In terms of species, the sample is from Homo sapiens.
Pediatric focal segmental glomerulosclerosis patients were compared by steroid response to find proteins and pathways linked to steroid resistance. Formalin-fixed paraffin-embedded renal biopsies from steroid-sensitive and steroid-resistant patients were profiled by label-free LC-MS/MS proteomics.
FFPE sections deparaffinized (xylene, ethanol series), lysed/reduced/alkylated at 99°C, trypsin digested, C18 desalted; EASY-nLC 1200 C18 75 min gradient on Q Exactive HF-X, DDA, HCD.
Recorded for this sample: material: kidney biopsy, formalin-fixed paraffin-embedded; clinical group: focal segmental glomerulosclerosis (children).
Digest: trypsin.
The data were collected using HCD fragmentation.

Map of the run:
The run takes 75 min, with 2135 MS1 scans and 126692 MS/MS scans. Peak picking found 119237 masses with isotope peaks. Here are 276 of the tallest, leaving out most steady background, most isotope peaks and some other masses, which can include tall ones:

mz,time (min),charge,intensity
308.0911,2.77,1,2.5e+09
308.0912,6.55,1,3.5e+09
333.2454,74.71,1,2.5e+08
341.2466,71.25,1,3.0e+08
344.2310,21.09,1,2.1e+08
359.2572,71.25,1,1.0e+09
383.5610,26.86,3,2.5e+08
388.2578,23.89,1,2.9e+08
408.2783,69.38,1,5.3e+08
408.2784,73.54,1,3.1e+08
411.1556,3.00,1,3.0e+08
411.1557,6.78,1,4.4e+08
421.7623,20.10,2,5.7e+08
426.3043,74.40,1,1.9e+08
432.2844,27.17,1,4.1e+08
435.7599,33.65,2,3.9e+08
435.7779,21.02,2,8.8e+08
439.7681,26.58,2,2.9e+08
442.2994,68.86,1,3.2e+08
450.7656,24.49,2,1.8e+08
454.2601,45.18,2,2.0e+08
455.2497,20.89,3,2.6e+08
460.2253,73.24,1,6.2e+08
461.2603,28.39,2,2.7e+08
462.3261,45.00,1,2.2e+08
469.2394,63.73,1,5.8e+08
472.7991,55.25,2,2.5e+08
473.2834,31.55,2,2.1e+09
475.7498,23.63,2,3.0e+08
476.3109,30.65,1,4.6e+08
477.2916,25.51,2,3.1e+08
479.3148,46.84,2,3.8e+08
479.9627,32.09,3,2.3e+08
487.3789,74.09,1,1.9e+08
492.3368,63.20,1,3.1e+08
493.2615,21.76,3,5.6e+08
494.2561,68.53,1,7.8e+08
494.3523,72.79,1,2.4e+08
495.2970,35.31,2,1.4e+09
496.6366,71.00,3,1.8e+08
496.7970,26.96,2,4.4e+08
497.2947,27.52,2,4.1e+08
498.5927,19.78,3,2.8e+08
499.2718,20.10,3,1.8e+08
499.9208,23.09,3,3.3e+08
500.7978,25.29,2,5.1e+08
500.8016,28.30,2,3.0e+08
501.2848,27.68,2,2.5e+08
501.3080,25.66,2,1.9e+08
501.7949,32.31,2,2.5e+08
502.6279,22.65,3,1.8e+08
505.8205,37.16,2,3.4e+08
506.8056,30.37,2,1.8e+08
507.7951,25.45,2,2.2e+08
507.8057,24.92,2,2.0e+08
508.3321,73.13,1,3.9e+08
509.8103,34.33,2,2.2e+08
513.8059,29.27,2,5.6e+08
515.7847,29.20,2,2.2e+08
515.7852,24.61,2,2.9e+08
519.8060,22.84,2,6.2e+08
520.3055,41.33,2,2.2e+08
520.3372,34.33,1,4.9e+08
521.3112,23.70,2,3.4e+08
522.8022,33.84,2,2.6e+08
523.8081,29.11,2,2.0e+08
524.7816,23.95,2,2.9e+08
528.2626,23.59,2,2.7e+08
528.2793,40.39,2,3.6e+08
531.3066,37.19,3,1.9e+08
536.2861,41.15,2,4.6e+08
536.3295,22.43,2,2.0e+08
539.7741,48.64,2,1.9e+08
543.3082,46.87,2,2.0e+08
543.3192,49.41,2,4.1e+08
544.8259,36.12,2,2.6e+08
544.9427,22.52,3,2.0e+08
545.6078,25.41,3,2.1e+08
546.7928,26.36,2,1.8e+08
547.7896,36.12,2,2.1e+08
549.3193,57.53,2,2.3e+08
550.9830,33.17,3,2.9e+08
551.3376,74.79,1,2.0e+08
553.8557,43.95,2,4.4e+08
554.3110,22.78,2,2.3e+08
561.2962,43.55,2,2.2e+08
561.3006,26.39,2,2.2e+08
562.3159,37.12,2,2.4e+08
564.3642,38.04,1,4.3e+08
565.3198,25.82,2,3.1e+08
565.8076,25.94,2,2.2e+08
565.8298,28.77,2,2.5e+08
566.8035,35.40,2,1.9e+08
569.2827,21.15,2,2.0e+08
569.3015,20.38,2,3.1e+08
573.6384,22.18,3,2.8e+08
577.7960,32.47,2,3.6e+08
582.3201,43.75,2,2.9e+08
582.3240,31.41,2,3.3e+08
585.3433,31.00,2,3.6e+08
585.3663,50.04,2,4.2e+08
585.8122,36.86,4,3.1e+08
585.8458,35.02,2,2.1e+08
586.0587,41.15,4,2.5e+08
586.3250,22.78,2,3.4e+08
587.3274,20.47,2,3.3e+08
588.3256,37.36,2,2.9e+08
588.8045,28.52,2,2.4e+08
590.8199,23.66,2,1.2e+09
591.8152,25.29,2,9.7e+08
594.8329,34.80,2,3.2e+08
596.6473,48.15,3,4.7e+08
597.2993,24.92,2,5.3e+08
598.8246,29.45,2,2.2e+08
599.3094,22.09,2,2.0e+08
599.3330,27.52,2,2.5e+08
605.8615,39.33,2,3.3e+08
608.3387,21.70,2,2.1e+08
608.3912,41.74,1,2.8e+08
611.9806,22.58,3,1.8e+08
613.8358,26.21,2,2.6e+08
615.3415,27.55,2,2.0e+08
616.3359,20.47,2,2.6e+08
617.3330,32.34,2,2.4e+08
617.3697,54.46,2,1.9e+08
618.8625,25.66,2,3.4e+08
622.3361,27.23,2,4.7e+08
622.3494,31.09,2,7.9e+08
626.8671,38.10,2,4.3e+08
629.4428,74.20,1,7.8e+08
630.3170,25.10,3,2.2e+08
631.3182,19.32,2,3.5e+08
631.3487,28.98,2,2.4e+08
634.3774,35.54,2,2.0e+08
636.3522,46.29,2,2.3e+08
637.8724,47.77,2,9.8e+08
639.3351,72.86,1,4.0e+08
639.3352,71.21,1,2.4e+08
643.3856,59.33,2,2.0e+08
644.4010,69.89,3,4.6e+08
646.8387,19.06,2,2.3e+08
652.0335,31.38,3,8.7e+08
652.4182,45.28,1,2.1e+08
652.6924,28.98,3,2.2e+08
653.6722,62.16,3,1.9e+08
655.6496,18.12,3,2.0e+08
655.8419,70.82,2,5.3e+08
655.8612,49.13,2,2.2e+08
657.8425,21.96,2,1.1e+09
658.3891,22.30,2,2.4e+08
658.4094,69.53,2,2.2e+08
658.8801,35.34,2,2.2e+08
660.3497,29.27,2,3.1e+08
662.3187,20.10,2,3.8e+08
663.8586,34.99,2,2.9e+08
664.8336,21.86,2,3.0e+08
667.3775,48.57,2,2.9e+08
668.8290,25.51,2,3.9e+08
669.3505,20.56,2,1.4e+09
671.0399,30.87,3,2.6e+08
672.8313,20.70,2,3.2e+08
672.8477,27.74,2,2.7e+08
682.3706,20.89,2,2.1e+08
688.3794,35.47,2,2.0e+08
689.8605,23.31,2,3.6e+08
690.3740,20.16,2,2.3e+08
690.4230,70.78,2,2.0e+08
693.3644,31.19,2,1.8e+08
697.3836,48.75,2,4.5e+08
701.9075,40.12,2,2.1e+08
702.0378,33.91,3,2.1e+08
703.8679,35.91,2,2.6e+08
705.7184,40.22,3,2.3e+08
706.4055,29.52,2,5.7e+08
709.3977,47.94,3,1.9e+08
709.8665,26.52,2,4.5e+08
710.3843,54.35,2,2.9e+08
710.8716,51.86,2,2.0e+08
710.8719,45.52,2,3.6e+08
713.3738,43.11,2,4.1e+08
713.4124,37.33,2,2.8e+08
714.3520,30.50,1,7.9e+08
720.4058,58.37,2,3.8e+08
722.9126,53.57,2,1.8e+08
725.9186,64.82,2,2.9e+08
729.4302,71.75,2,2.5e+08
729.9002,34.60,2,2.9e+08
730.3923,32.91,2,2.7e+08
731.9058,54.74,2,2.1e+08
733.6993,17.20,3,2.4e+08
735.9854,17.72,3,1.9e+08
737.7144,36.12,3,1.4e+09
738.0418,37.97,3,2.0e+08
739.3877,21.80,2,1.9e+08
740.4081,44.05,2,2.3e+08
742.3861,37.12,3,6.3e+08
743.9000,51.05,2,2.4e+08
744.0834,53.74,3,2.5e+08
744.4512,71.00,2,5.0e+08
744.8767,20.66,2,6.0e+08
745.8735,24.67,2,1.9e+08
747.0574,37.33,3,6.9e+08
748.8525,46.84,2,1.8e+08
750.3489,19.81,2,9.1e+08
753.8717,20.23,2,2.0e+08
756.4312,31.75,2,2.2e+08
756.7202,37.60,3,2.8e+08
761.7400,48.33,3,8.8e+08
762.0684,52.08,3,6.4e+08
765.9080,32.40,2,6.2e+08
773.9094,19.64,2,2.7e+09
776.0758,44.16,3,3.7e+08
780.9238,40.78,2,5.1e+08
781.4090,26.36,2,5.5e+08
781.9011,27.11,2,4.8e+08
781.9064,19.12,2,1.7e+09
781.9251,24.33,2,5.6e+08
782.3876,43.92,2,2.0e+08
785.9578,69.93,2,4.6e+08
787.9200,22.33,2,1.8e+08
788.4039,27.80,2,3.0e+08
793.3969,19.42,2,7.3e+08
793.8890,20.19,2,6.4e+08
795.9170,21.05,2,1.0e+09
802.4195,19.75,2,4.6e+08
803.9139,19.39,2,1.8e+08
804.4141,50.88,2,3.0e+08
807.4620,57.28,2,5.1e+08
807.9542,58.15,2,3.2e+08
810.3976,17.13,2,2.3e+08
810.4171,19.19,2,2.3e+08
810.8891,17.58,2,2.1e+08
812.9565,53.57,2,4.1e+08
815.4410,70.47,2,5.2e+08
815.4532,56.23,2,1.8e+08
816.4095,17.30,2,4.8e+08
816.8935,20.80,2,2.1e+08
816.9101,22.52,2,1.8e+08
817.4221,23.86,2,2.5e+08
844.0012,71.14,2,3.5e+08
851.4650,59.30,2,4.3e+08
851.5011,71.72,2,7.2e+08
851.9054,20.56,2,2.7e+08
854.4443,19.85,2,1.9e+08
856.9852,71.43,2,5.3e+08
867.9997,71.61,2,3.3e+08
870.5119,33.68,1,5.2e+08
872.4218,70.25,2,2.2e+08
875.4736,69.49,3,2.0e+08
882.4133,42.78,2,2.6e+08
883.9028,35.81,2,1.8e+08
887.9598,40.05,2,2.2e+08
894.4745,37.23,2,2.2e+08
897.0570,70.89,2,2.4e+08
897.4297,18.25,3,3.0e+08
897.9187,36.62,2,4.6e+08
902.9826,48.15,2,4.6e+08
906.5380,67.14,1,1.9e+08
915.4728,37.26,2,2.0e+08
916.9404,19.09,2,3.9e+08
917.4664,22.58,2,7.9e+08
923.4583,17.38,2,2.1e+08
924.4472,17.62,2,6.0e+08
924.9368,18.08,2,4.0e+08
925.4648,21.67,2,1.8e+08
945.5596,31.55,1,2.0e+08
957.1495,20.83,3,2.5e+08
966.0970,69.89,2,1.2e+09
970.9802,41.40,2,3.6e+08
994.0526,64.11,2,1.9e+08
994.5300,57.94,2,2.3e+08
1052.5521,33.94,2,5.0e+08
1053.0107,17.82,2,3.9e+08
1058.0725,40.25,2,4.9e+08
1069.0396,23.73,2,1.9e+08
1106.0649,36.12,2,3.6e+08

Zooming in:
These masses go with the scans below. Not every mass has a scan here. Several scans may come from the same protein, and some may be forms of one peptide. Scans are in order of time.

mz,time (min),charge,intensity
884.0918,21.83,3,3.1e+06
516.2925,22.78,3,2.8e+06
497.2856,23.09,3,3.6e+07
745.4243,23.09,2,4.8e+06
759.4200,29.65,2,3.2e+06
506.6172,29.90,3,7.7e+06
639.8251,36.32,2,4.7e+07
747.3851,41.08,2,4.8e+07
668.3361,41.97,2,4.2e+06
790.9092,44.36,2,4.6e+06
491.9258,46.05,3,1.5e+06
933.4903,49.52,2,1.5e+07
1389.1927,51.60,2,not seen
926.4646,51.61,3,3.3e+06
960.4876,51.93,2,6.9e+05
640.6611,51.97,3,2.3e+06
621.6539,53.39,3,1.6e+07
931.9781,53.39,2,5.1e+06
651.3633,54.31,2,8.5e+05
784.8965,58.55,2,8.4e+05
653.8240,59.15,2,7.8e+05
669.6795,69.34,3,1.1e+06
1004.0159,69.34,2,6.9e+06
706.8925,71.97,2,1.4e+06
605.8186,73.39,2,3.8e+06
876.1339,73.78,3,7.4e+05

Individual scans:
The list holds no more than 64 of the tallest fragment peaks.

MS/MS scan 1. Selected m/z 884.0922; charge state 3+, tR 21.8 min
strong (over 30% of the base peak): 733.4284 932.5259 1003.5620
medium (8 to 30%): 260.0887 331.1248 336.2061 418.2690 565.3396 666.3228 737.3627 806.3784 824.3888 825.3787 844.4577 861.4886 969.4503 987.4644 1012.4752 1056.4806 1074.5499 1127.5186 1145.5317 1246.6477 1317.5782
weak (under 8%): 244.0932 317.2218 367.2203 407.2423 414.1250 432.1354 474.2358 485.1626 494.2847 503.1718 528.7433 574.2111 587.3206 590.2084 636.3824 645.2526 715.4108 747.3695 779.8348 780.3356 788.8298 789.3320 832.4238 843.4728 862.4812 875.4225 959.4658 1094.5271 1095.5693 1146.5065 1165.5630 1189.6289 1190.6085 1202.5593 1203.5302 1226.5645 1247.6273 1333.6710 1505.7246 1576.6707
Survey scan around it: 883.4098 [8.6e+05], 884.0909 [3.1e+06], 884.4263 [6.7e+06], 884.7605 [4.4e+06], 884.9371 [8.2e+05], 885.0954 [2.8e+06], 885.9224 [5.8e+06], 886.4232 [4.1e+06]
Peptide: VVHASGDASYSAGDSGDAAAQPAFTGIK (almost certain, 99%)
From: Band 4.1-like protein 3 (EPB41L3, Q9Y2J2)
Interpreted peaks: y3 = 317.2218, y4 = 418.2690, y5 = 565.3396, y6 = 636.3824, y7 = 733.4284, y7^2+ = 367.2203, y8 = 861.4886, y9 = 932.5259, y10 = 1003.5620, y12 = 1189.6289, y13 = 1246.6477, y14 = 1333.6710, y16 = 1505.7246, y26^2+ = 1226.5645, b3 = 336.2061, b4 = 407.2423, b7 = 666.3228, b8 = 737.3627, b9 = 824.3888, b10 = 987.4644, b12 = 1145.5317, b13 = 1202.5593, b14 = 1317.5782, b17 = 1576.6707, b17^2+ = 788.8298, y7-18 = 715.4108, y8-18 = 843.4728, y8-17 = 844.4577, b9-18 = 806.3784, b10-18 = 969.4503, b11-18 = 1056.4806, b11-18^2+ = 528.7433, b12-18 = 1127.5186, b17-18^2+ = 779.8348, a10 = 959.4658, internal-GDA = 244.0932, internal-SGD = 260.0887, internal-ASGD = 331.1248, internal-PAFTG = 474.2358, internal-PAFTGI = 587.3206, b17-18^2+ isotope = 780.3356, b17^2+ isotope = 789.3320

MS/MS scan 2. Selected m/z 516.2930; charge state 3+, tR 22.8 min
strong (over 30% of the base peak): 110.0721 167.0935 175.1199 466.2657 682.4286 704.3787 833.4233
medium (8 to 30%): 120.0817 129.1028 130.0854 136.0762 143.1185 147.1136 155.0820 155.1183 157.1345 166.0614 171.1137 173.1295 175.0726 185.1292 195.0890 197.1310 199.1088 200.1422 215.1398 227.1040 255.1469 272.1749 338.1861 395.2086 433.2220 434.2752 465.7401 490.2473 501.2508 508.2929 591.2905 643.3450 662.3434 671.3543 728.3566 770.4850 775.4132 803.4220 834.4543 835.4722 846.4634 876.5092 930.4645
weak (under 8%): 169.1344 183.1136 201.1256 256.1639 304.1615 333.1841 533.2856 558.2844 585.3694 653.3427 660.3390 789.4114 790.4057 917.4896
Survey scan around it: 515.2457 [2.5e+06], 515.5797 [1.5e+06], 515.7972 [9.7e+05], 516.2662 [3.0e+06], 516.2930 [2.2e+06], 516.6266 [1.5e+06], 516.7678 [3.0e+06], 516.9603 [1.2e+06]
Peptide: HGSIIYH(cam)PSLLPR (more likely than not, 75%); HGSIIYH(cam)PSILPR (less likely, 15%)
From: Cytosolic 10-formyltetrahydrofolate dehydrogenase (ALDH1L1, O75891) (or a close relative)
Interpreted peaks under the best match: y1 = 175.1199, y2 = 272.1749, y5 = 585.3694, y6 = 682.4286, y7 = 876.5092, b2 = 195.0890, b4 = 395.2086, b5 = 508.2929, b6 = 671.3543, b7^2+ = 433.2220, y2-17 = 255.1469, b6-18 = 653.3427, a2 = 167.0935, imm H = 110.0721, imm Y = 136.0762

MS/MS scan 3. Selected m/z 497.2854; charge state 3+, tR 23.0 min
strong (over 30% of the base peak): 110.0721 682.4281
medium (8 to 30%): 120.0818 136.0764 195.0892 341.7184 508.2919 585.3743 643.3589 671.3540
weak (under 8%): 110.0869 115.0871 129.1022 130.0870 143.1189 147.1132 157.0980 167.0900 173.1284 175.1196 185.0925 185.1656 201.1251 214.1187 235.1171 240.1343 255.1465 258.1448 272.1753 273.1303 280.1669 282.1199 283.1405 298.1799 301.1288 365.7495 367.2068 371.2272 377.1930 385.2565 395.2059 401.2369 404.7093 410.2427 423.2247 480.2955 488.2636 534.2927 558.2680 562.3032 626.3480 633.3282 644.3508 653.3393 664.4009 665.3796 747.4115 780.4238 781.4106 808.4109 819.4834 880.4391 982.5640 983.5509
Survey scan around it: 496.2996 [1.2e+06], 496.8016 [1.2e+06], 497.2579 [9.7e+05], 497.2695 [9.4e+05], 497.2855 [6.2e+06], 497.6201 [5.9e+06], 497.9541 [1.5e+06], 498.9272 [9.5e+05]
Peptide: HGSIIYHPSLLPR (highly likely, 90%); HGSIIYHPSILPR (less likely, 10%)
From: Cytosolic 10-formyltetrahydrofolate dehydrogenase (ALDH1L1, O75891) (or a close relative)
Interpreted peaks under the best match: y1 = 175.1196, y2 = 272.1753, y3 = 385.2565, y5 = 585.3743, y6 = 682.4281, y6^2+ = 341.7184, y7 = 819.4834, y7^2+ = 410.2427, y8 = 982.5640, b2 = 195.0892, b3 = 282.1199, b4 = 395.2059, b5 = 508.2919, b6 = 671.3540, b7 = 808.4109, b7^2+ = 404.7093, y2-17 = 255.1465, y7-18^2+ = 401.2369, b4-18 = 377.1930, b6-18 = 653.3393, a2 = 167.0900, a5 = 480.2955, a6 = 643.3589, a7 = 780.4238, internal-PS-28 = 157.0980, internal-SI-28 = 173.1284, internal-PS = 185.0925, internal-SI = 201.1251, internal-GSI-18 = 240.1343, internal-GSI = 258.1448, internal-PSL-18 = 280.1669, internal-PSL = 298.1799, internal-YH = 301.1288, imm H = 110.0721, imm Y = 136.0764

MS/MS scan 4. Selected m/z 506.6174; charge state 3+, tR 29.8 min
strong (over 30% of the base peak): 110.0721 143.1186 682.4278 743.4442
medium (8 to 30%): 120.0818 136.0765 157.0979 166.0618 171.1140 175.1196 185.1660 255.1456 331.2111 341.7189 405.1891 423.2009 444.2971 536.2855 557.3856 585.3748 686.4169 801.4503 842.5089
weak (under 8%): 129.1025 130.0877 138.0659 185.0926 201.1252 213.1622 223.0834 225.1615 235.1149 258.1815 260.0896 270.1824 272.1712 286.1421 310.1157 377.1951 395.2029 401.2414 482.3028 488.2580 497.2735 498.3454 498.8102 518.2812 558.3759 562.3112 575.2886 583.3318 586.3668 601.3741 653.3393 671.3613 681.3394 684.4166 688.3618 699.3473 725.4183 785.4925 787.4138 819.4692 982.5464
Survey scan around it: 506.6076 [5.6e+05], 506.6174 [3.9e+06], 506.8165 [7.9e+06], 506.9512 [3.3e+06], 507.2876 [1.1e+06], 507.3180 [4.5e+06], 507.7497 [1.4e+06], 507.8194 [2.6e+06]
Compared with scan 3, the neutral mass is about 28.00 Da heavier. Recurring here: scan 3's y1, y2, y5, y6, y6^2+ and y8. Moved by the same mass: that scan's b2 to 223.0834, b3 to 310.1157, b4 to 423.2009, b5 to 536.2855, b6 to 699.3473.
Peptide: (fo)-HGSIIYHPSLLPR (more likely than not, 75%); (fo)-HGSIIYHPSILPR (less likely, 15%)
From: Cytosolic 10-formyltetrahydrofolate dehydrogenase (ALDH1L1, O75891) (or a close relative)
Interpreted peaks under the best match: y1 = 175.1196, y2 = 272.1712, y4 = 498.3454, y5 = 585.3748, y6 = 682.4278, y6^2+ = 341.7189, y8 = 982.5464, b1 = 166.0618, b2 = 223.0834, b3 = 310.1157, b4 = 423.2009, b5 = 536.2855, b6 = 699.3473, y2-17 = 255.1456, y7-18^2+ = 401.2414, b4-18 = 405.1891, b6-18 = 681.3394, a1 = 138.0659, a4 = 395.2029, imm H = 110.0721, imm Y = 136.0765

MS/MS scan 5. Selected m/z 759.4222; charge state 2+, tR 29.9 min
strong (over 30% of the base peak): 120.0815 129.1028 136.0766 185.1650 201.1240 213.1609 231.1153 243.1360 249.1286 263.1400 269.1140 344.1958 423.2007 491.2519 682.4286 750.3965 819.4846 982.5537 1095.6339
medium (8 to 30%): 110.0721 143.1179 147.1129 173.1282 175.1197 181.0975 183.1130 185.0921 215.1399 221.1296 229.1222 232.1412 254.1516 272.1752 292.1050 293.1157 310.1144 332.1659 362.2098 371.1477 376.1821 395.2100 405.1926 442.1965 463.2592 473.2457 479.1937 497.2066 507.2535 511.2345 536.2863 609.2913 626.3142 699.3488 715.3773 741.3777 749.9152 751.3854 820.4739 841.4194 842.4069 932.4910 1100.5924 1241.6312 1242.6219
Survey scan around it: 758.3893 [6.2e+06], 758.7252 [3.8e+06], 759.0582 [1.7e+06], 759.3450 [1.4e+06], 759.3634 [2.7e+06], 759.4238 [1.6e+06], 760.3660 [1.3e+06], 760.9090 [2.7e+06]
Relative to scan 3, this peptide measures about 28.00 Da heavier. Recurring here: that scan's y1, y2, y6, y7 and y8. Moved by the same mass: that scan's b3 to 310.1144, b4 to 423.2007, b5 to 536.2863, b6 to 699.3488.
Peptide: (fo)-HGSIIYHPSLLPR (about even, 60%); (fo)-HGSIIYHPSILPR (less likely, 10%); HGS(fo)IIYHPSLLPR (less likely, 5%); anything else (less likely, 25%)
From: Cytosolic 10-formyltetrahydrofolate dehydrogenase (ALDH1L1, O75891) (or a close relative), if the peptide is right
Interpreted peaks under the best match: y1 = 175.1197, y2 = 272.1752, y6 = 682.4286, y7 = 819.4846, y8 = 982.5537, y9 = 1095.6339, b3 = 310.1144, b4 = 423.2007, b5 = 536.2863, b6 = 699.3488, b3-18 = 292.1050, b4-18 = 405.1926, imm H = 110.0721, imm Y = 136.0766

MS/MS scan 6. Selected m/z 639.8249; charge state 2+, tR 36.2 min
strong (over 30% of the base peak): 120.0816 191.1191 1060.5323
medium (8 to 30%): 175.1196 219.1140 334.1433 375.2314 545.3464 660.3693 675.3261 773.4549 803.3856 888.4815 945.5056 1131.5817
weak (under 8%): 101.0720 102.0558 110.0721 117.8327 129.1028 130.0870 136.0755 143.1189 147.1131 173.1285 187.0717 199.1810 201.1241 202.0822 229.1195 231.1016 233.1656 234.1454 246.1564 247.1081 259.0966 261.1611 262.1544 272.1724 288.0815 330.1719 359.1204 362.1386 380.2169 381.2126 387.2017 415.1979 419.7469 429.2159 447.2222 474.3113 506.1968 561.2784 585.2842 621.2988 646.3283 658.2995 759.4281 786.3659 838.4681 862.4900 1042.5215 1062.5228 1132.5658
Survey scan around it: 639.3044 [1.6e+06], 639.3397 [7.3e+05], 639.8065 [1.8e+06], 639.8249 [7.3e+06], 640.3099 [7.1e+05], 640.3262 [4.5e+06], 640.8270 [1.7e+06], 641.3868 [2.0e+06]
Peptide: FADGDLDAVLSR (almost certain, 99%)
From: Cytosolic 10-formyltetrahydrofolate dehydrogenase (ALDH1L1, O75891)
Interpreted peaks: y1 = 175.1196, y2 = 262.1544, y3 = 375.2314, y4 = 474.3113, y5 = 545.3464, y6 = 660.3693, y7 = 773.4549, y8 = 888.4815, y9 = 945.5056, y10 = 1060.5323, y11 = 1131.5817, b2 = 219.1140, b3 = 334.1433, b5 = 506.1968, y10-18 = 1042.5215, a2 = 191.1191, internal-LS-28 = 173.1285, internal-AD = 187.0717, internal-LS = 201.1241, internal-DL = 229.1195, internal-ADGD = 359.1204, imm F = 120.0816

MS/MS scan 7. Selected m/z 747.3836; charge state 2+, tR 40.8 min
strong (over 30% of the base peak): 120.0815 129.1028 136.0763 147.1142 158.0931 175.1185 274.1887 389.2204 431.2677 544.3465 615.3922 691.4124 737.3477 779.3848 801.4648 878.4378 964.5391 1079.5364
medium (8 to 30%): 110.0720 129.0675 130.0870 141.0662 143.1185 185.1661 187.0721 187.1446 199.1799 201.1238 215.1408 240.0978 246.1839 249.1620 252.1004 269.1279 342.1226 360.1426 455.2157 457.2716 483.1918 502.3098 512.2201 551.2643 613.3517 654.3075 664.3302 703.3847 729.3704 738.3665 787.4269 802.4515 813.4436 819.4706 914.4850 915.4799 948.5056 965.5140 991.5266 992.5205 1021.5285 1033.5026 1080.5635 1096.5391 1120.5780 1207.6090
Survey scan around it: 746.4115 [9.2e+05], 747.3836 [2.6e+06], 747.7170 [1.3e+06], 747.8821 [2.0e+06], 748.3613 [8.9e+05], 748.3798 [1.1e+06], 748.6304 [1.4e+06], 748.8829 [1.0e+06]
Peptide: (fo)-TETISFGSVSPGGVK (about even, 40%); anything else (about even, 60%)
From: Band 4.1-like protein 3 (EPB41L3, Q9Y2J2), if the peptide is right
Interpreted peaks: y1 = 147.1142, y2 = 246.1839, y5 = 457.2716, y9 = 787.4269, y11 = 1021.5285, b3 = 360.1426, y1-18 = 129.1028, y1-17 = 130.0870, b4-18 = 455.2157, parent-18^2+ = 738.3665, imm F = 120.0815

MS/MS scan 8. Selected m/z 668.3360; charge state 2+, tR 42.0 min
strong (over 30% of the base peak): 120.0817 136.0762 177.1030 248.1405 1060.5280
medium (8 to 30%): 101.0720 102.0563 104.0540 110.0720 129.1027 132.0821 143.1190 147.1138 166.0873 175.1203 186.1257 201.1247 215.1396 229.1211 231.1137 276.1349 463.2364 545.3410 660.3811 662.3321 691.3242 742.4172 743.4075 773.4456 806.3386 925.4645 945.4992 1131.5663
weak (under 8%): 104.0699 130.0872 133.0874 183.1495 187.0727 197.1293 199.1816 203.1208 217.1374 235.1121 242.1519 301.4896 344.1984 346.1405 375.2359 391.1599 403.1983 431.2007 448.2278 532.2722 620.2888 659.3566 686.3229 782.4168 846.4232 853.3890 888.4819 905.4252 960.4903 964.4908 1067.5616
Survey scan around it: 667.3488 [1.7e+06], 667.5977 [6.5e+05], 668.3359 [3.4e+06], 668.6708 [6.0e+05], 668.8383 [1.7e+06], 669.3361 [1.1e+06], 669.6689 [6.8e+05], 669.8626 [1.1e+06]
Relative to scan 6, this peptide measures about 57.02 Da heavier. Recurring here: scan 6's y1, y3, y5, y7, y8, y9, y10 and y11. Moved by the same mass: scan 6's b2 to 276.1349, b3 to 391.1599.
Peptide: (cam)-FADGDLDAVLSR (more likely than not, 80%); anything else (less likely, 20%)
From: Cytosolic 10-formyltetrahydrofolate dehydrogenase (ALDH1L1, O75891), if the peptide is right
Interpreted peaks: y1 = 175.1203, y3 = 375.2359, y5 = 545.3410, y7 = 773.4456, y8 = 888.4819, y9 = 945.4992, y10 = 1060.5280, y11 = 1131.5663, b2 = 276.1349, b3 = 391.1599, a1 = 177.1030, a2 = 248.1405, internal-AD = 187.0727, internal-LS = 201.1247, imm F = 120.0817

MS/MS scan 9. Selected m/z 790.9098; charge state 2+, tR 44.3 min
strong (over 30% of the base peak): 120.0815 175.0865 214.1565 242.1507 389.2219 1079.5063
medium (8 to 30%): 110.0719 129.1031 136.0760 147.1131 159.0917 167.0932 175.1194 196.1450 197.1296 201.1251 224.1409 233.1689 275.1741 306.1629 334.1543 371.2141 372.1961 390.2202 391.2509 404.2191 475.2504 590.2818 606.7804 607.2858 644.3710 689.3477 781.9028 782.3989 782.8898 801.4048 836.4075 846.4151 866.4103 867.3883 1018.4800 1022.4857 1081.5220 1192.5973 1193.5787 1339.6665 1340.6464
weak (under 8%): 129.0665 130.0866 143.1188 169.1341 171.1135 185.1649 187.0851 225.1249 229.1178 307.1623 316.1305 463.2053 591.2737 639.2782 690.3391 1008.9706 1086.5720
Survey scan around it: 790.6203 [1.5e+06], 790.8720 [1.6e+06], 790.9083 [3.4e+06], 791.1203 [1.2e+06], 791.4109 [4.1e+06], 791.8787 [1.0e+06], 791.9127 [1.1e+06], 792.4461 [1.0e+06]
Peptide: QLFIGGEFVDAEGAK (almost certain, 99%)
From: Cytosolic 10-formyltetrahydrofolate dehydrogenase (ALDH1L1, O75891)
Interpreted peaks: y1 = 147.1131, y3 = 275.1741, y4 = 404.2191, y5 = 475.2504, y6 = 590.2818, y7 = 689.3477, y8 = 836.4075, y10 = 1022.4857, y11 = 1079.5063, y12 = 1192.5973, y13 = 1339.6665, b2 = 242.1507, b3 = 389.2219, y1-18 = 129.1031, y1-17 = 130.0866, y2-17 = 201.1251, b2-18 = 224.1409, b2-17 = 225.1249, b3-18 = 371.2141, b3-17 = 372.1961, a2 = 214.1565, parent-18^2+ = 781.9028, parent-17^2+ = 782.3989, internal-GA = 129.0665, internal-IG-28 = 143.1188, internal-IG = 171.1135, imm F = 120.0815

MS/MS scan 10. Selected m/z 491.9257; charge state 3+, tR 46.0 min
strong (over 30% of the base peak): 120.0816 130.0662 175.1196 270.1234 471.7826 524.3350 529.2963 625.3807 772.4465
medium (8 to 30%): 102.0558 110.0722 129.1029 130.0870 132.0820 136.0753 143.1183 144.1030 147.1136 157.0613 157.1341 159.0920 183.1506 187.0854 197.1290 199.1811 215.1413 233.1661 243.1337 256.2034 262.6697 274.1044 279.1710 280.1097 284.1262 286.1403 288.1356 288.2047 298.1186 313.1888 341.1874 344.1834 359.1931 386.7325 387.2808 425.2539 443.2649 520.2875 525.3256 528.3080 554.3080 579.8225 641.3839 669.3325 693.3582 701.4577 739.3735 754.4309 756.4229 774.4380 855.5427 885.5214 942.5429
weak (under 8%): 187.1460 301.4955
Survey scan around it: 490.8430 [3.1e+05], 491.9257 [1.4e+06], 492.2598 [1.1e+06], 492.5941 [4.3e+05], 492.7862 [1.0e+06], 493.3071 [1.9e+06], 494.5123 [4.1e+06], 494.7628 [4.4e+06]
Peptide: EWTDGLFTHVLR (almost certain, 99%)
From: Cytoplasmic dynein 1 heavy chain 1 (DYNC1H1, Q14204)
Interpreted peaks: y1 = 175.1196, y2 = 288.2047, y4 = 524.3350, y4^2+ = 262.6697, y5 = 625.3807, y5^2+ = 313.1888, y6 = 772.4465, y6^2+ = 386.7325, y7 = 885.5214, y7^2+ = 443.2649, y8 = 942.5429, y8^2+ = 471.7826, y9^2+ = 529.2963, y10^2+ = 579.8225, y6-18 = 754.4309, y9-18^2+ = 520.2875, b2-18 = 298.1186, a1 = 102.0558, a2 = 288.1356, internal-TDG = 274.1044, internal-DGL = 286.1403, imm H = 110.0722, imm F = 120.0816, imm W = 159.0920

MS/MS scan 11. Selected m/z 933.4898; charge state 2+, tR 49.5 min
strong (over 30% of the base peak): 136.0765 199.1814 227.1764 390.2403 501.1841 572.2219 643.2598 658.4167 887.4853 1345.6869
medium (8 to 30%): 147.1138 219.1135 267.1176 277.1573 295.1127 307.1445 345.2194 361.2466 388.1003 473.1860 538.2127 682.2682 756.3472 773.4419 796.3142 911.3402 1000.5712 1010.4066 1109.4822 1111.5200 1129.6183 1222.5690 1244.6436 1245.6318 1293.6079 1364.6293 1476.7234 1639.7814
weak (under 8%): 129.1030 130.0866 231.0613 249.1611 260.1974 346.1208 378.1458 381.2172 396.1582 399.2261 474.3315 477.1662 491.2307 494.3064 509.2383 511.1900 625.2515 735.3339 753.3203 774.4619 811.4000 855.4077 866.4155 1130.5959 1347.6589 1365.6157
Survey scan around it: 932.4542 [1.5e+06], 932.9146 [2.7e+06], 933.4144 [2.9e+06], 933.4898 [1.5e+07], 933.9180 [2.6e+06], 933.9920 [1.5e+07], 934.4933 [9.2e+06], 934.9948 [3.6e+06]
Peptide: no peptide assigned

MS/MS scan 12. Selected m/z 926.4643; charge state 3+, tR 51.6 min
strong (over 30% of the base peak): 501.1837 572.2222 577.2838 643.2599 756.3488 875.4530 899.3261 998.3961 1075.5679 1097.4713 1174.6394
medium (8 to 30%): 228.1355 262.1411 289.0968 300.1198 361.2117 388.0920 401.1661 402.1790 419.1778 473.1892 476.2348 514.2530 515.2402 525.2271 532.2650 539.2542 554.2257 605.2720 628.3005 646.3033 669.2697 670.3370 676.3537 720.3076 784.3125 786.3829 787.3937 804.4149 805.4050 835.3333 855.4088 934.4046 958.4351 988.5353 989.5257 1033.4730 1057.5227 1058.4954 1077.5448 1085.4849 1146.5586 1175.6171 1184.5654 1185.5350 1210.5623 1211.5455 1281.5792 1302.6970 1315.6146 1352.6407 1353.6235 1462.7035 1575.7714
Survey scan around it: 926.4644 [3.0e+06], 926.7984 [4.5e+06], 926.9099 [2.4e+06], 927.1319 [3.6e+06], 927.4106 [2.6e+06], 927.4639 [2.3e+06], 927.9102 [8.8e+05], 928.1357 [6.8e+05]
Peptide: TSETINPTDGSVIC(cam)QVSLAQVTDVDK (almost certain, 99%)
From: Cytosolic 10-formyltetrahydrofolate dehydrogenase (ALDH1L1, O75891)
Interpreted peaks: y2 = 262.1411, y3 = 361.2117, y4 = 476.2348, y5 = 577.2838, y6 = 676.3537, y7 = 804.4149, y8 = 875.4530, y9 = 988.5353, y10 = 1075.5679, y11 = 1174.6394, y12 = 1302.6970, b4 = 419.1778, b5 = 532.2650, b6 = 646.3033, y7-17 = 787.3937, y20-18^2+ = 1057.5227, b3-18 = 300.1198, b4-18 = 401.1661, b5-18 = 514.2530, b6-18 = 628.3005, b11-18 = 1085.4849, b12-18 = 1184.5654, b12-17 = 1185.5350, internal-IC(cam)Q = 402.1790

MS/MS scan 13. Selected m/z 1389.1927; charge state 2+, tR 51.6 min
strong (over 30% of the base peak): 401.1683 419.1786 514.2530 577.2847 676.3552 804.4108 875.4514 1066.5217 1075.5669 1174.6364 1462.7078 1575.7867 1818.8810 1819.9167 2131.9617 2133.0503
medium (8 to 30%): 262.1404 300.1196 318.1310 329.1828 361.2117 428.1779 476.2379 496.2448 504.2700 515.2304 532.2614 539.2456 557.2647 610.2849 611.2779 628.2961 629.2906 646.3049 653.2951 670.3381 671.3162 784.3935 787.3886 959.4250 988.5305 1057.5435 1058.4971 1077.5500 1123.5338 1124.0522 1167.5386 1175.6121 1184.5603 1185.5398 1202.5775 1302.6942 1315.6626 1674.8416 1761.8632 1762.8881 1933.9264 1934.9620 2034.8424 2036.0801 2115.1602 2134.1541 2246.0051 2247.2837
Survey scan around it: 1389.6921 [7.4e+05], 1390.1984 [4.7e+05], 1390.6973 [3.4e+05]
Same neutral mass as scan 12, in a different charge state and at about the same time. The peaks in common include scan 12's y5, y6, y7, y8, y9, y10, y11 and y12.
Peptide: TSETINPTDGSVIC(cam)QVSLAQVTDVDK (almost certain, 99%)
From: Cytosolic 10-formyltetrahydrofolate dehydrogenase (ALDH1L1, O75891)
Interpreted peaks: y2 = 262.1404, y3 = 361.2117, y4 = 476.2379, y5 = 577.2847, y6 = 676.3552, y7 = 804.4108, y8 = 875.4514, y9 = 988.5305, y10 = 1075.5669, y11 = 1174.6364, y12 = 1302.6942, y13 = 1462.7078, y14 = 1575.7867, y18 = 1933.9264, y20^2+ = 1066.5217, y21^2+ = 1123.5338, b3 = 318.1310, b4 = 419.1786, b5 = 532.2614, b6 = 646.3049, b9 = 959.4250, b12 = 1202.5775, b13 = 1315.6626, y7-17 = 787.3886, y10-18 = 1057.5435, b3-18 = 300.1196, b4-18 = 401.1683, b5-18 = 514.2530, b6-18 = 628.2961, b12-18 = 1184.5603, b12-17 = 1185.5398, a5 = 504.2700, internal-TIN = 329.1828, internal-NPTD = 428.1779

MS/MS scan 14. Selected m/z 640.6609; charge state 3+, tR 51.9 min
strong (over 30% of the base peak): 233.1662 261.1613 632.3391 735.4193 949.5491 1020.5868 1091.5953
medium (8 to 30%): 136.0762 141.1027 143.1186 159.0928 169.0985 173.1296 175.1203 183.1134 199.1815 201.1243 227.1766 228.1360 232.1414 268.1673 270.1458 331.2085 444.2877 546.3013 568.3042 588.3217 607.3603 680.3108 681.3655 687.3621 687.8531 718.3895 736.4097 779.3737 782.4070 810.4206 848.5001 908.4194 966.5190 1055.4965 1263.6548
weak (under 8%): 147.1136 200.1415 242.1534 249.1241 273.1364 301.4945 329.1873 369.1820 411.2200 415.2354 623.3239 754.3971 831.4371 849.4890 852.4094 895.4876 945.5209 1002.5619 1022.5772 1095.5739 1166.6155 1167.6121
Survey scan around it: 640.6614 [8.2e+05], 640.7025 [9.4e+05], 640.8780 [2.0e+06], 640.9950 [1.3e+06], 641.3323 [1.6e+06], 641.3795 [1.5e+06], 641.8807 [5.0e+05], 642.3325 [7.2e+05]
Peptide: INWDQPAEAIH(cam)NWIR (highly likely, 90%)
From: Cytosolic 10-formyltetrahydrofolate dehydrogenase (ALDH1L1, O75891)
Interpreted peaks: y1 = 175.1203, y4 = 588.3217, y5 = 782.4070, y6 = 895.4876, y7 = 966.5190, y8 = 1095.5739, y9 = 1166.6155, y10 = 1263.6548, y10^2+ = 632.3391, b2 = 228.1360, y10-18^2+ = 623.3239, y11-18^2+ = 687.3621, y11-17^2+ = 687.8531, a2 = 200.1415, imm W = 159.0928, y9 isotope = 1167.6121

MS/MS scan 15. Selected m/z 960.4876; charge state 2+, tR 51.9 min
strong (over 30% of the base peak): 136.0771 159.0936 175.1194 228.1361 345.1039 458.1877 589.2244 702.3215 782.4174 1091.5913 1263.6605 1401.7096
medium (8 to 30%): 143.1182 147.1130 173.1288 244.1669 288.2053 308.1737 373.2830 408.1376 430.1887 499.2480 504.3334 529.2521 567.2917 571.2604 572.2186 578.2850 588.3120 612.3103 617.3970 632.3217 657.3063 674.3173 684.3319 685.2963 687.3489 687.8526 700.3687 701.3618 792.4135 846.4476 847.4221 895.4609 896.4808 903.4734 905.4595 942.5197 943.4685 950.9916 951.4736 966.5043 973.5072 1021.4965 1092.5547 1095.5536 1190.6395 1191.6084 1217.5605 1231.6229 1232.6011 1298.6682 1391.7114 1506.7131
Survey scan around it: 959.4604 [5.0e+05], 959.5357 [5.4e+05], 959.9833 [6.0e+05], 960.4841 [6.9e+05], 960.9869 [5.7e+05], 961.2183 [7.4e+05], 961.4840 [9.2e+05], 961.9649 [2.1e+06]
Same neutral mass as scan 14, at another charge and at about the same time. Shared peaks include scan 14's b2, y1, y5, y8 and y10.
Peptide: INWDQPAEAIH(cam)NWIR (more likely than not, 65%); anything else (less likely, 35%)
From: Cytosolic 10-formyltetrahydrofolate dehydrogenase (ALDH1L1, O75891), if the peptide is right
Interpreted peaks: y1 = 175.1194, y2 = 288.2053, y5 = 782.4174, y8 = 1095.5536, y10 = 1263.6605, y10^2+ = 632.3217, y11 = 1391.7114, b2 = 228.1361, b5 = 657.3063, y11-18^2+ = 687.3489, y11-17^2+ = 687.8526, parent-18^2+ = 951.4736, imm W = 159.0936

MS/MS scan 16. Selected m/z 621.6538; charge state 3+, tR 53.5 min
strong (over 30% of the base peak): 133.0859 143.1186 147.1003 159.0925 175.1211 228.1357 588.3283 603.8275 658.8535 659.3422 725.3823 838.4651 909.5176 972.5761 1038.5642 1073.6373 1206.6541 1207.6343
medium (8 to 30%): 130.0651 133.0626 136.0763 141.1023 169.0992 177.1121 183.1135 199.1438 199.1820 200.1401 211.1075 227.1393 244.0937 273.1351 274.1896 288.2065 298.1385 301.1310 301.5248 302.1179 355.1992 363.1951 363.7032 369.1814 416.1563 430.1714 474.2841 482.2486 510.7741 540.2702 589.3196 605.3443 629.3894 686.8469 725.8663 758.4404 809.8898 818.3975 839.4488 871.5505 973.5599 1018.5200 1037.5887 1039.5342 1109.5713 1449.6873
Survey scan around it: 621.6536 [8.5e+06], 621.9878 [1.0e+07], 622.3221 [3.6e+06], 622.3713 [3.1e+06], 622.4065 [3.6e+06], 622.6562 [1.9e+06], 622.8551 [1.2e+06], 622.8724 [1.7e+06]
Compared with scan 14, this peptide measures about 57.02 Da lighter. Recurring here: that scan's b2, y1 and y4. Moved by the same mass: scan 14's y5 to 725.3823, y6 to 838.4651, y7 to 909.5176, y8 to 1038.5642, y9 to 1109.5713.
Peptide: INWDQPAEAIHNWIR (almost certain, 99%)
From: Cytosolic 10-formyltetrahydrofolate dehydrogenase (ALDH1L1, O75891)
Interpreted peaks: y1 = 175.1211, y2 = 288.2065, y3 = 474.2841, y4 = 588.3283, y5 = 725.3823, y5^2+ = 363.1951, y6 = 838.4651, y7 = 909.5176, y8 = 1038.5642, y9 = 1109.5713, y10 = 1206.6541, y10^2+ = 603.8275, y13^2+ = 818.3975, b2 = 228.1357, y8-18^2+ = 510.7741, y11-18^2+ = 658.8535, y11-17^2+ = 659.3422, y13-17^2+ = 809.8898, b2-17 = 211.1075, a2 = 200.1401, internal-PA-28 = 141.1023, internal-PA = 169.0992, internal-DQ = 244.0937, internal-NW-28 = 273.1351, internal-NW = 301.1310, internal-WD = 302.1179, internal-PAEA = 369.1814, internal-NWD = 416.1563, internal-WDQ = 430.1714, imm W = 159.0925

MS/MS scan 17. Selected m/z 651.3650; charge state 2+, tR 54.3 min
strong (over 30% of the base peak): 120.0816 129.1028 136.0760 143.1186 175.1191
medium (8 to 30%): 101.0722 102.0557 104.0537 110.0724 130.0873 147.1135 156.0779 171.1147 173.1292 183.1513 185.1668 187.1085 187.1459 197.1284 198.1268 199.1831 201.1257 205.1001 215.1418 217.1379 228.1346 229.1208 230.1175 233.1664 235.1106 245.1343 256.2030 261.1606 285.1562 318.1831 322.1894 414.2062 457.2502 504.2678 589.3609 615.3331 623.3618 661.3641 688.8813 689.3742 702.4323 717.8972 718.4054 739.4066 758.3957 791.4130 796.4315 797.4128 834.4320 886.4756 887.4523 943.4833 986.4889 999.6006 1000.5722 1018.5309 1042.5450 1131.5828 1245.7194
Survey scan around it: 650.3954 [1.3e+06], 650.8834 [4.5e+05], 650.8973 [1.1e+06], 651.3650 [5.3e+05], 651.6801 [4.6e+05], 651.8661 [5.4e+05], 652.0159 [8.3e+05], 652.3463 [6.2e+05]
Peptide: (cam)-INEWLTLVEK (more likely than not, 75%); anything else (less likely, 25%)
From: Cytoplasmic dynein 1 heavy chain 1 (DYNC1H1, Q14204), if the peptide is right
Interpreted peaks: y1 = 147.1135, y5 = 589.3609, y6 = 702.4323, y9 = 1131.5828, b1 = 171.1147, b2 = 285.1562, b3 = 414.2062, y1-18 = 129.1028, y1-17 = 130.0873, a1 = 143.1186, imm E = 102.0557

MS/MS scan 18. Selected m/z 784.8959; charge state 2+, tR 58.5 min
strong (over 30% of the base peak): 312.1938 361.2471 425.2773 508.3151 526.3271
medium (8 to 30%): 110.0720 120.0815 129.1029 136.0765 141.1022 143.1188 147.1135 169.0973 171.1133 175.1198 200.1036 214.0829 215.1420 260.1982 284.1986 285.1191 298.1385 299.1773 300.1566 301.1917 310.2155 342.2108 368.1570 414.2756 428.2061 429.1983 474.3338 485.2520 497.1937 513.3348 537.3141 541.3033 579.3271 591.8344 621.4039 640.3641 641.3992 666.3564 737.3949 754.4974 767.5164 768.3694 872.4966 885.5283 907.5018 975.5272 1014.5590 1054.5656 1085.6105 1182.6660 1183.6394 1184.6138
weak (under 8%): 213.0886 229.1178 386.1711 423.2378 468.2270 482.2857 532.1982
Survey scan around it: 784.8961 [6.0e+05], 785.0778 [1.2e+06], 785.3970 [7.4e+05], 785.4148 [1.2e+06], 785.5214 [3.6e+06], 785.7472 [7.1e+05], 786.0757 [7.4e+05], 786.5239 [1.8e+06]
Peptide: (fo)-ANATEFGLASGVFTR (highly likely, 85%); anything else (less likely, 15%)
From: Cytosolic 10-formyltetrahydrofolate dehydrogenase (ALDH1L1, O75891)
Interpreted peaks: y1 = 175.1198, y3 = 423.2378, y5 = 579.3271, y6 = 666.3564, y7 = 737.3949, y9 = 907.5018, y10 = 1054.5656, b2 = 214.0829, b3 = 285.1191, b4 = 386.1711, b4-18 = 368.1570, b5-18 = 497.1937, imm F = 120.0815

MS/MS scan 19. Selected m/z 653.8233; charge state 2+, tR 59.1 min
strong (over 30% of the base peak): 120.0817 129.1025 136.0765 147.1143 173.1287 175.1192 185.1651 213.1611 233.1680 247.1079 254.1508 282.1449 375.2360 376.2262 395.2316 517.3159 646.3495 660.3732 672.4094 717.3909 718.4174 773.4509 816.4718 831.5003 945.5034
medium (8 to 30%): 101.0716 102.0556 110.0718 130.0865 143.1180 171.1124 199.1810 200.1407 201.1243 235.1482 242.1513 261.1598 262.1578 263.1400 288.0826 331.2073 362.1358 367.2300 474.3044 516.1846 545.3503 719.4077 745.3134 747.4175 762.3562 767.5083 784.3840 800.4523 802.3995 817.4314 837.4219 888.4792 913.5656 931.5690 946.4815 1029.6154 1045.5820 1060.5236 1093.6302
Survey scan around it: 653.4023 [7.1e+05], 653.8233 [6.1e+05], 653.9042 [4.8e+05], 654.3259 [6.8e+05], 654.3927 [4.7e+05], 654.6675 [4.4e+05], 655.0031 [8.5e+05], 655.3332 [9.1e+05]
Compared with scan 6, this peptide measures about 28.00 Da heavier. The peaks in common include scan 6's y1, y3, y4, y6, y7, y8, y9 and y10. Shifted by that mass: that scan's b2 to 247.1079, b3 to 362.1358.
Peptide: (fo)-FADGDLDAVLSR (highly likely, 85%); anything else (less likely, 15%)
From: Cytosolic 10-formyltetrahydrofolate dehydrogenase (ALDH1L1, O75891)
Interpreted peaks: y1 = 175.1192, y3 = 375.2360, y4 = 474.3044, y6 = 660.3732, y7 = 773.4509, y8 = 888.4792, y9 = 945.5034, y10 = 1060.5236, b2 = 247.1079, b3 = 362.1358, internal-DGD = 288.0826, imm F = 120.0817

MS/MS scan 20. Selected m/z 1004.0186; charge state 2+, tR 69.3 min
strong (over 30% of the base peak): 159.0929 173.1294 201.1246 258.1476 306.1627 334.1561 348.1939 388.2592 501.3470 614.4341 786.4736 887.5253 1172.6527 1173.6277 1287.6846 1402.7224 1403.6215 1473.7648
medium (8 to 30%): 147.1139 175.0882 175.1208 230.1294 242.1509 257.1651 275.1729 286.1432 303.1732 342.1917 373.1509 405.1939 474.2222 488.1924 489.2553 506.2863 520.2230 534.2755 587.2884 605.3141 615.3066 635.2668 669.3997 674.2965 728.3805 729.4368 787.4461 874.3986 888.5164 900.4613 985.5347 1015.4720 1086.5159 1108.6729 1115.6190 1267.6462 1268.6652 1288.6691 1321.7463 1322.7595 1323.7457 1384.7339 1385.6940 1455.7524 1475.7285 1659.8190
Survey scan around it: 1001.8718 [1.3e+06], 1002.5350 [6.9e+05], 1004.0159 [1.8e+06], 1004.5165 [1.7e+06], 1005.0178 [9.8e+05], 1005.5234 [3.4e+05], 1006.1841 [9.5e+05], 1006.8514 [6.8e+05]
Peptide: SIFWADDGLDTGDLLLQK (almost certain, 99%)
From: Cytosolic 10-formyltetrahydrofolate dehydrogenase (ALDH1L1, O75891)
Interpreted peaks: y1 = 147.1139, y2 = 275.1729, y3 = 388.2592, y4 = 501.3470, y5 = 614.4341, y6 = 729.4368, y7 = 786.4736, y8 = 887.5253, y10 = 1115.6190, y11 = 1172.6527, y12 = 1287.6846, y13 = 1402.7224, y14 = 1473.7648, y15 = 1659.8190, b2 = 201.1246, b3 = 348.1939, b4 = 534.2755, b5 = 605.3141, y2-17 = 258.1476, y9-17 = 985.5347, y13-17 = 1385.6940, y14-18 = 1455.7524, y14-18^2+ = 728.3805, b5-18 = 587.2884, a2 = 173.1294, internal-LQ = 242.1509, internal-DGL = 286.1432, internal-FW-28 = 306.1627, internal-FW = 334.1561, internal-WAD = 373.1509, internal-FWA = 405.1939, internal-FWAD = 520.2230, imm W = 159.0929

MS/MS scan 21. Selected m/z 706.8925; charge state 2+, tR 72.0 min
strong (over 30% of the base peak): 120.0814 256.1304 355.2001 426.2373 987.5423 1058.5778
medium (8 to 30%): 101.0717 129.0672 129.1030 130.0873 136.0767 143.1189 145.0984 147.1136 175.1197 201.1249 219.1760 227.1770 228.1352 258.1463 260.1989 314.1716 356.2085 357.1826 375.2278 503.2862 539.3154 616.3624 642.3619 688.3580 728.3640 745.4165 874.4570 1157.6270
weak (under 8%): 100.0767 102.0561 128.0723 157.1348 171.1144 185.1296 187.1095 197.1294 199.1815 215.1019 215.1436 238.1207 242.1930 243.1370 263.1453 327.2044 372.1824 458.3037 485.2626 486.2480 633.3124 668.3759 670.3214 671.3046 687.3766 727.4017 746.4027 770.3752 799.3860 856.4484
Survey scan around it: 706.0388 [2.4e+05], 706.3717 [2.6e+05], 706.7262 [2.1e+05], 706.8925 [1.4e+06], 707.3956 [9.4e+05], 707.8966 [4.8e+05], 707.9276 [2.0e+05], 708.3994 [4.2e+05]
Peptide: (fo)-VQVALEELQDLK (highly likely, 90%)
From: Cytoplasmic dynein 1 heavy chain 1 (DYNC1H1, Q14204)
Interpreted peaks: y1 = 147.1136, y2 = 260.1989, y3 = 375.2278, y4 = 503.2862, y6 = 745.4165, y7 = 874.4570, y8 = 987.5423, y9 = 1058.5778, b1 = 128.0723, b2 = 256.1304, b3 = 355.2001, b4 = 426.2373, y1-18 = 129.1030, y1-17 = 130.0873, y6-18 = 727.4017, y7-18 = 856.4484, b2-18 = 238.1207, a1 = 100.0767, a2 = 228.1352, a3 = 327.2044, internal-VA-28 = 143.1189, internal-AL-28 = 157.1348, internal-VA = 171.1144, internal-AL = 185.1296, internal-LE = 243.1370, internal-ALE = 314.1716, internal-LEEL = 485.2626, imm Q = 101.0717, imm E = 102.0561

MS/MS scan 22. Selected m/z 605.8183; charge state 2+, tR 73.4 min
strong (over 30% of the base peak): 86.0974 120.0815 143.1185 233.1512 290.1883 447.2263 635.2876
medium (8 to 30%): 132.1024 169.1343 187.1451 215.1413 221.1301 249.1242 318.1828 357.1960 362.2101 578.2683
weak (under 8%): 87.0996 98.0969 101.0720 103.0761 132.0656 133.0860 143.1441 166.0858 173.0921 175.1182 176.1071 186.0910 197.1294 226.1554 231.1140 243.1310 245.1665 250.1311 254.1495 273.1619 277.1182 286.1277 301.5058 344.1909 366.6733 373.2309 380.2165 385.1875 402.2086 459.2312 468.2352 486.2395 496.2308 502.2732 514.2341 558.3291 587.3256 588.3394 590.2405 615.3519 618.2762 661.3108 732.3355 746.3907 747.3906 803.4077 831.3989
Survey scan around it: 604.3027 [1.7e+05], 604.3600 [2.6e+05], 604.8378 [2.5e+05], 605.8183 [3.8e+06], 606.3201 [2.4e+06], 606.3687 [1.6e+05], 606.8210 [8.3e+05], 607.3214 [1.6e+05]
Peptide: (cam)-IFEMGPVFTL (more likely than not, 75%); anything else (less likely, 25%)
From: Cytochrome c oxidase subunit 2 (MT-CO2, P00403), if the peptide is right
Interpreted peaks: y1 = 132.1024, y2 = 233.1512, y3 = 380.2165, b2 = 318.1828, b3 = 447.2263, b4 = 578.2683, b5 = 635.2876, b6 = 732.3355, b7 = 831.3989, y2-18 = 215.1413, y3-18 = 362.2101, y5-18 = 558.3291, y6-18 = 615.3519, y7-18 = 746.3907, a1 = 143.1185, a2 = 290.1883, internal-PV-28 = 169.1343, internal-PV = 197.1294, internal-FT-28 = 221.1301, internal-FT-18 = 231.1140, internal-FT = 249.1242, internal-GPV = 254.1495, internal-FE = 277.1182, imm L/I = 86.0974, imm F = 120.0815, imm L/I isotope = 87.0996

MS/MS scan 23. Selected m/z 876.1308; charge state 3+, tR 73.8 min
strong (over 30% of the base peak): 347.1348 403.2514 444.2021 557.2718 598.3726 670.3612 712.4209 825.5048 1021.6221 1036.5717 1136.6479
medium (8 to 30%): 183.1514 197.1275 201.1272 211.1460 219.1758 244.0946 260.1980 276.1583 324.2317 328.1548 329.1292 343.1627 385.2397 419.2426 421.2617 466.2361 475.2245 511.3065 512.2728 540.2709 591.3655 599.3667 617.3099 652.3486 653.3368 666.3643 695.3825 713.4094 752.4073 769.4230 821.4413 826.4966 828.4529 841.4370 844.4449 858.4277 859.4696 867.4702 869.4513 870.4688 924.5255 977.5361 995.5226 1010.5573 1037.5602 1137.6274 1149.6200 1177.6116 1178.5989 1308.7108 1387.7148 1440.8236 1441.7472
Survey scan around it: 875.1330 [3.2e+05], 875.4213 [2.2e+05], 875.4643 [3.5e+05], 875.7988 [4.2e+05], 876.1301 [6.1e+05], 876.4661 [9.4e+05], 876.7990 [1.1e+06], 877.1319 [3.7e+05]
Peptide: (fo)-FGNPLLVQDVESYDPVLNPVLNR (less likely, 35%); anything else (more likely than not, 65%)
From: Cytoplasmic dynein 1 heavy chain 1 (DYNC1H1, Q14204), if the peptide is right
Interpreted peaks: y5 = 598.3726, y6 = 712.4209, y7 = 825.5048, y9 = 1021.6221, y9^2+ = 511.3065, y10 = 1136.6479, b3 = 347.1348, b5 = 557.2718, b6 = 670.3612, b7 = 769.4230, y6-17 = 695.3825, b3-18 = 329.1292, b6-18 = 652.3486, b6-17 = 653.3368, b7-17 = 752.4073, parent-17^3+ = 870.4688, internal-PLL = 324.2317, internal-VQD = 343.1627, internal-YDPV = 475.2245

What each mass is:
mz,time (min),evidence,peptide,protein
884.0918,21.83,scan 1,VVHASGDASYSAGDSGDAAAQPAFTGIK,EPB41L3
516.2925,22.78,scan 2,HGSIIYH(cam)PSLLPR (I or L uncertain),ALDH1L1 (or a close relative)
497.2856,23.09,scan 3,HGSIIYHPSLLPR,ALDH1L1 (or a close relative)
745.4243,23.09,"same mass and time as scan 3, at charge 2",HGSIIYHPSLLPR,ALDH1L1 (or a close relative)
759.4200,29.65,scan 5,(fo)-HGSIIYHPSLLPR (uncertain),"ALDH1L1 (or a close relative), if the peptide is right"
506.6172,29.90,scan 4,(fo)-HGSIIYHPSLLPR (I or L uncertain),ALDH1L1 (or a close relative)
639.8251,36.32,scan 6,FADGDLDAVLSR,ALDH1L1
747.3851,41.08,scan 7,(fo)-TETISFGSVSPGGVK (only a guess),"EPB41L3, if the peptide is right"
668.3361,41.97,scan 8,(cam)-FADGDLDAVLSR (uncertain),"ALDH1L1, if the peptide is right"
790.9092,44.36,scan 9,QLFIGGEFVDAEGAK,ALDH1L1
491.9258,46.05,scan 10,EWTDGLFTHVLR,DYNC1H1
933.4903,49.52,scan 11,unassigned,-
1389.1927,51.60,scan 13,TSETINPTDGSVIC(cam)QVSLAQVTDVDK,ALDH1L1
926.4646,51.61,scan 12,TSETINPTDGSVIC(cam)QVSLAQVTDVDK,ALDH1L1
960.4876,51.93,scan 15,INWDQPAEAIH(cam)NWIR (uncertain),"ALDH1L1, if the peptide is right"
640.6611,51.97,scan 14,INWDQPAEAIH(cam)NWIR,ALDH1L1
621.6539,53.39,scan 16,INWDQPAEAIHNWIR,ALDH1L1
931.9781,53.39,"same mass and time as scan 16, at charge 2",INWDQPAEAIHNWIR,ALDH1L1
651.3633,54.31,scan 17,(cam)-INEWLTLVEK (uncertain),"DYNC1H1, if the peptide is right"
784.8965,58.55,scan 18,(fo)-ANATEFGLASGVFTR,ALDH1L1
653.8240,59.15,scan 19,(fo)-FADGDLDAVLSR,ALDH1L1
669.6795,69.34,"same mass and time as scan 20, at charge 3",SIFWADDGLDTGDLLLQK,ALDH1L1
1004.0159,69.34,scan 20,SIFWADDGLDTGDLLLQK,ALDH1L1
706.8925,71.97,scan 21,(fo)-VQVALEELQDLK,DYNC1H1
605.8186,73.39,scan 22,(cam)-IFEMGPVFTL (uncertain),"MT-CO2, if the peptide is right"
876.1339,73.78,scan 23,(fo)-FGNPLLVQDVESYDPVLNPVLNR (only a guess),"DYNC1H1, if the peptide is right"

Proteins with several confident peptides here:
- Scans 2, 3, 4, 6, 9, 12, 13, 14, 16, 18, 19 and 20: 7 peptides of Cytosolic 10-formyltetrahydrofolate dehydrogenase (ALDH1L1, O75891). These scans cover residues 100-112, 133-150, 211-225, 423-463 and 815-841 of its 902 residues. 1 of the peptides could also come from a close relative. Scans 5, 8 and 15 may belong here too.
- Scans 10 and 21: 2 peptides of Cytoplasmic dynein 1 heavy chain 1 (DYNC1H1, Q14204). These scans cover residues 1319-1330 and 2274-2285 of its 4646 residues. Scans 17 and 23 may belong here too.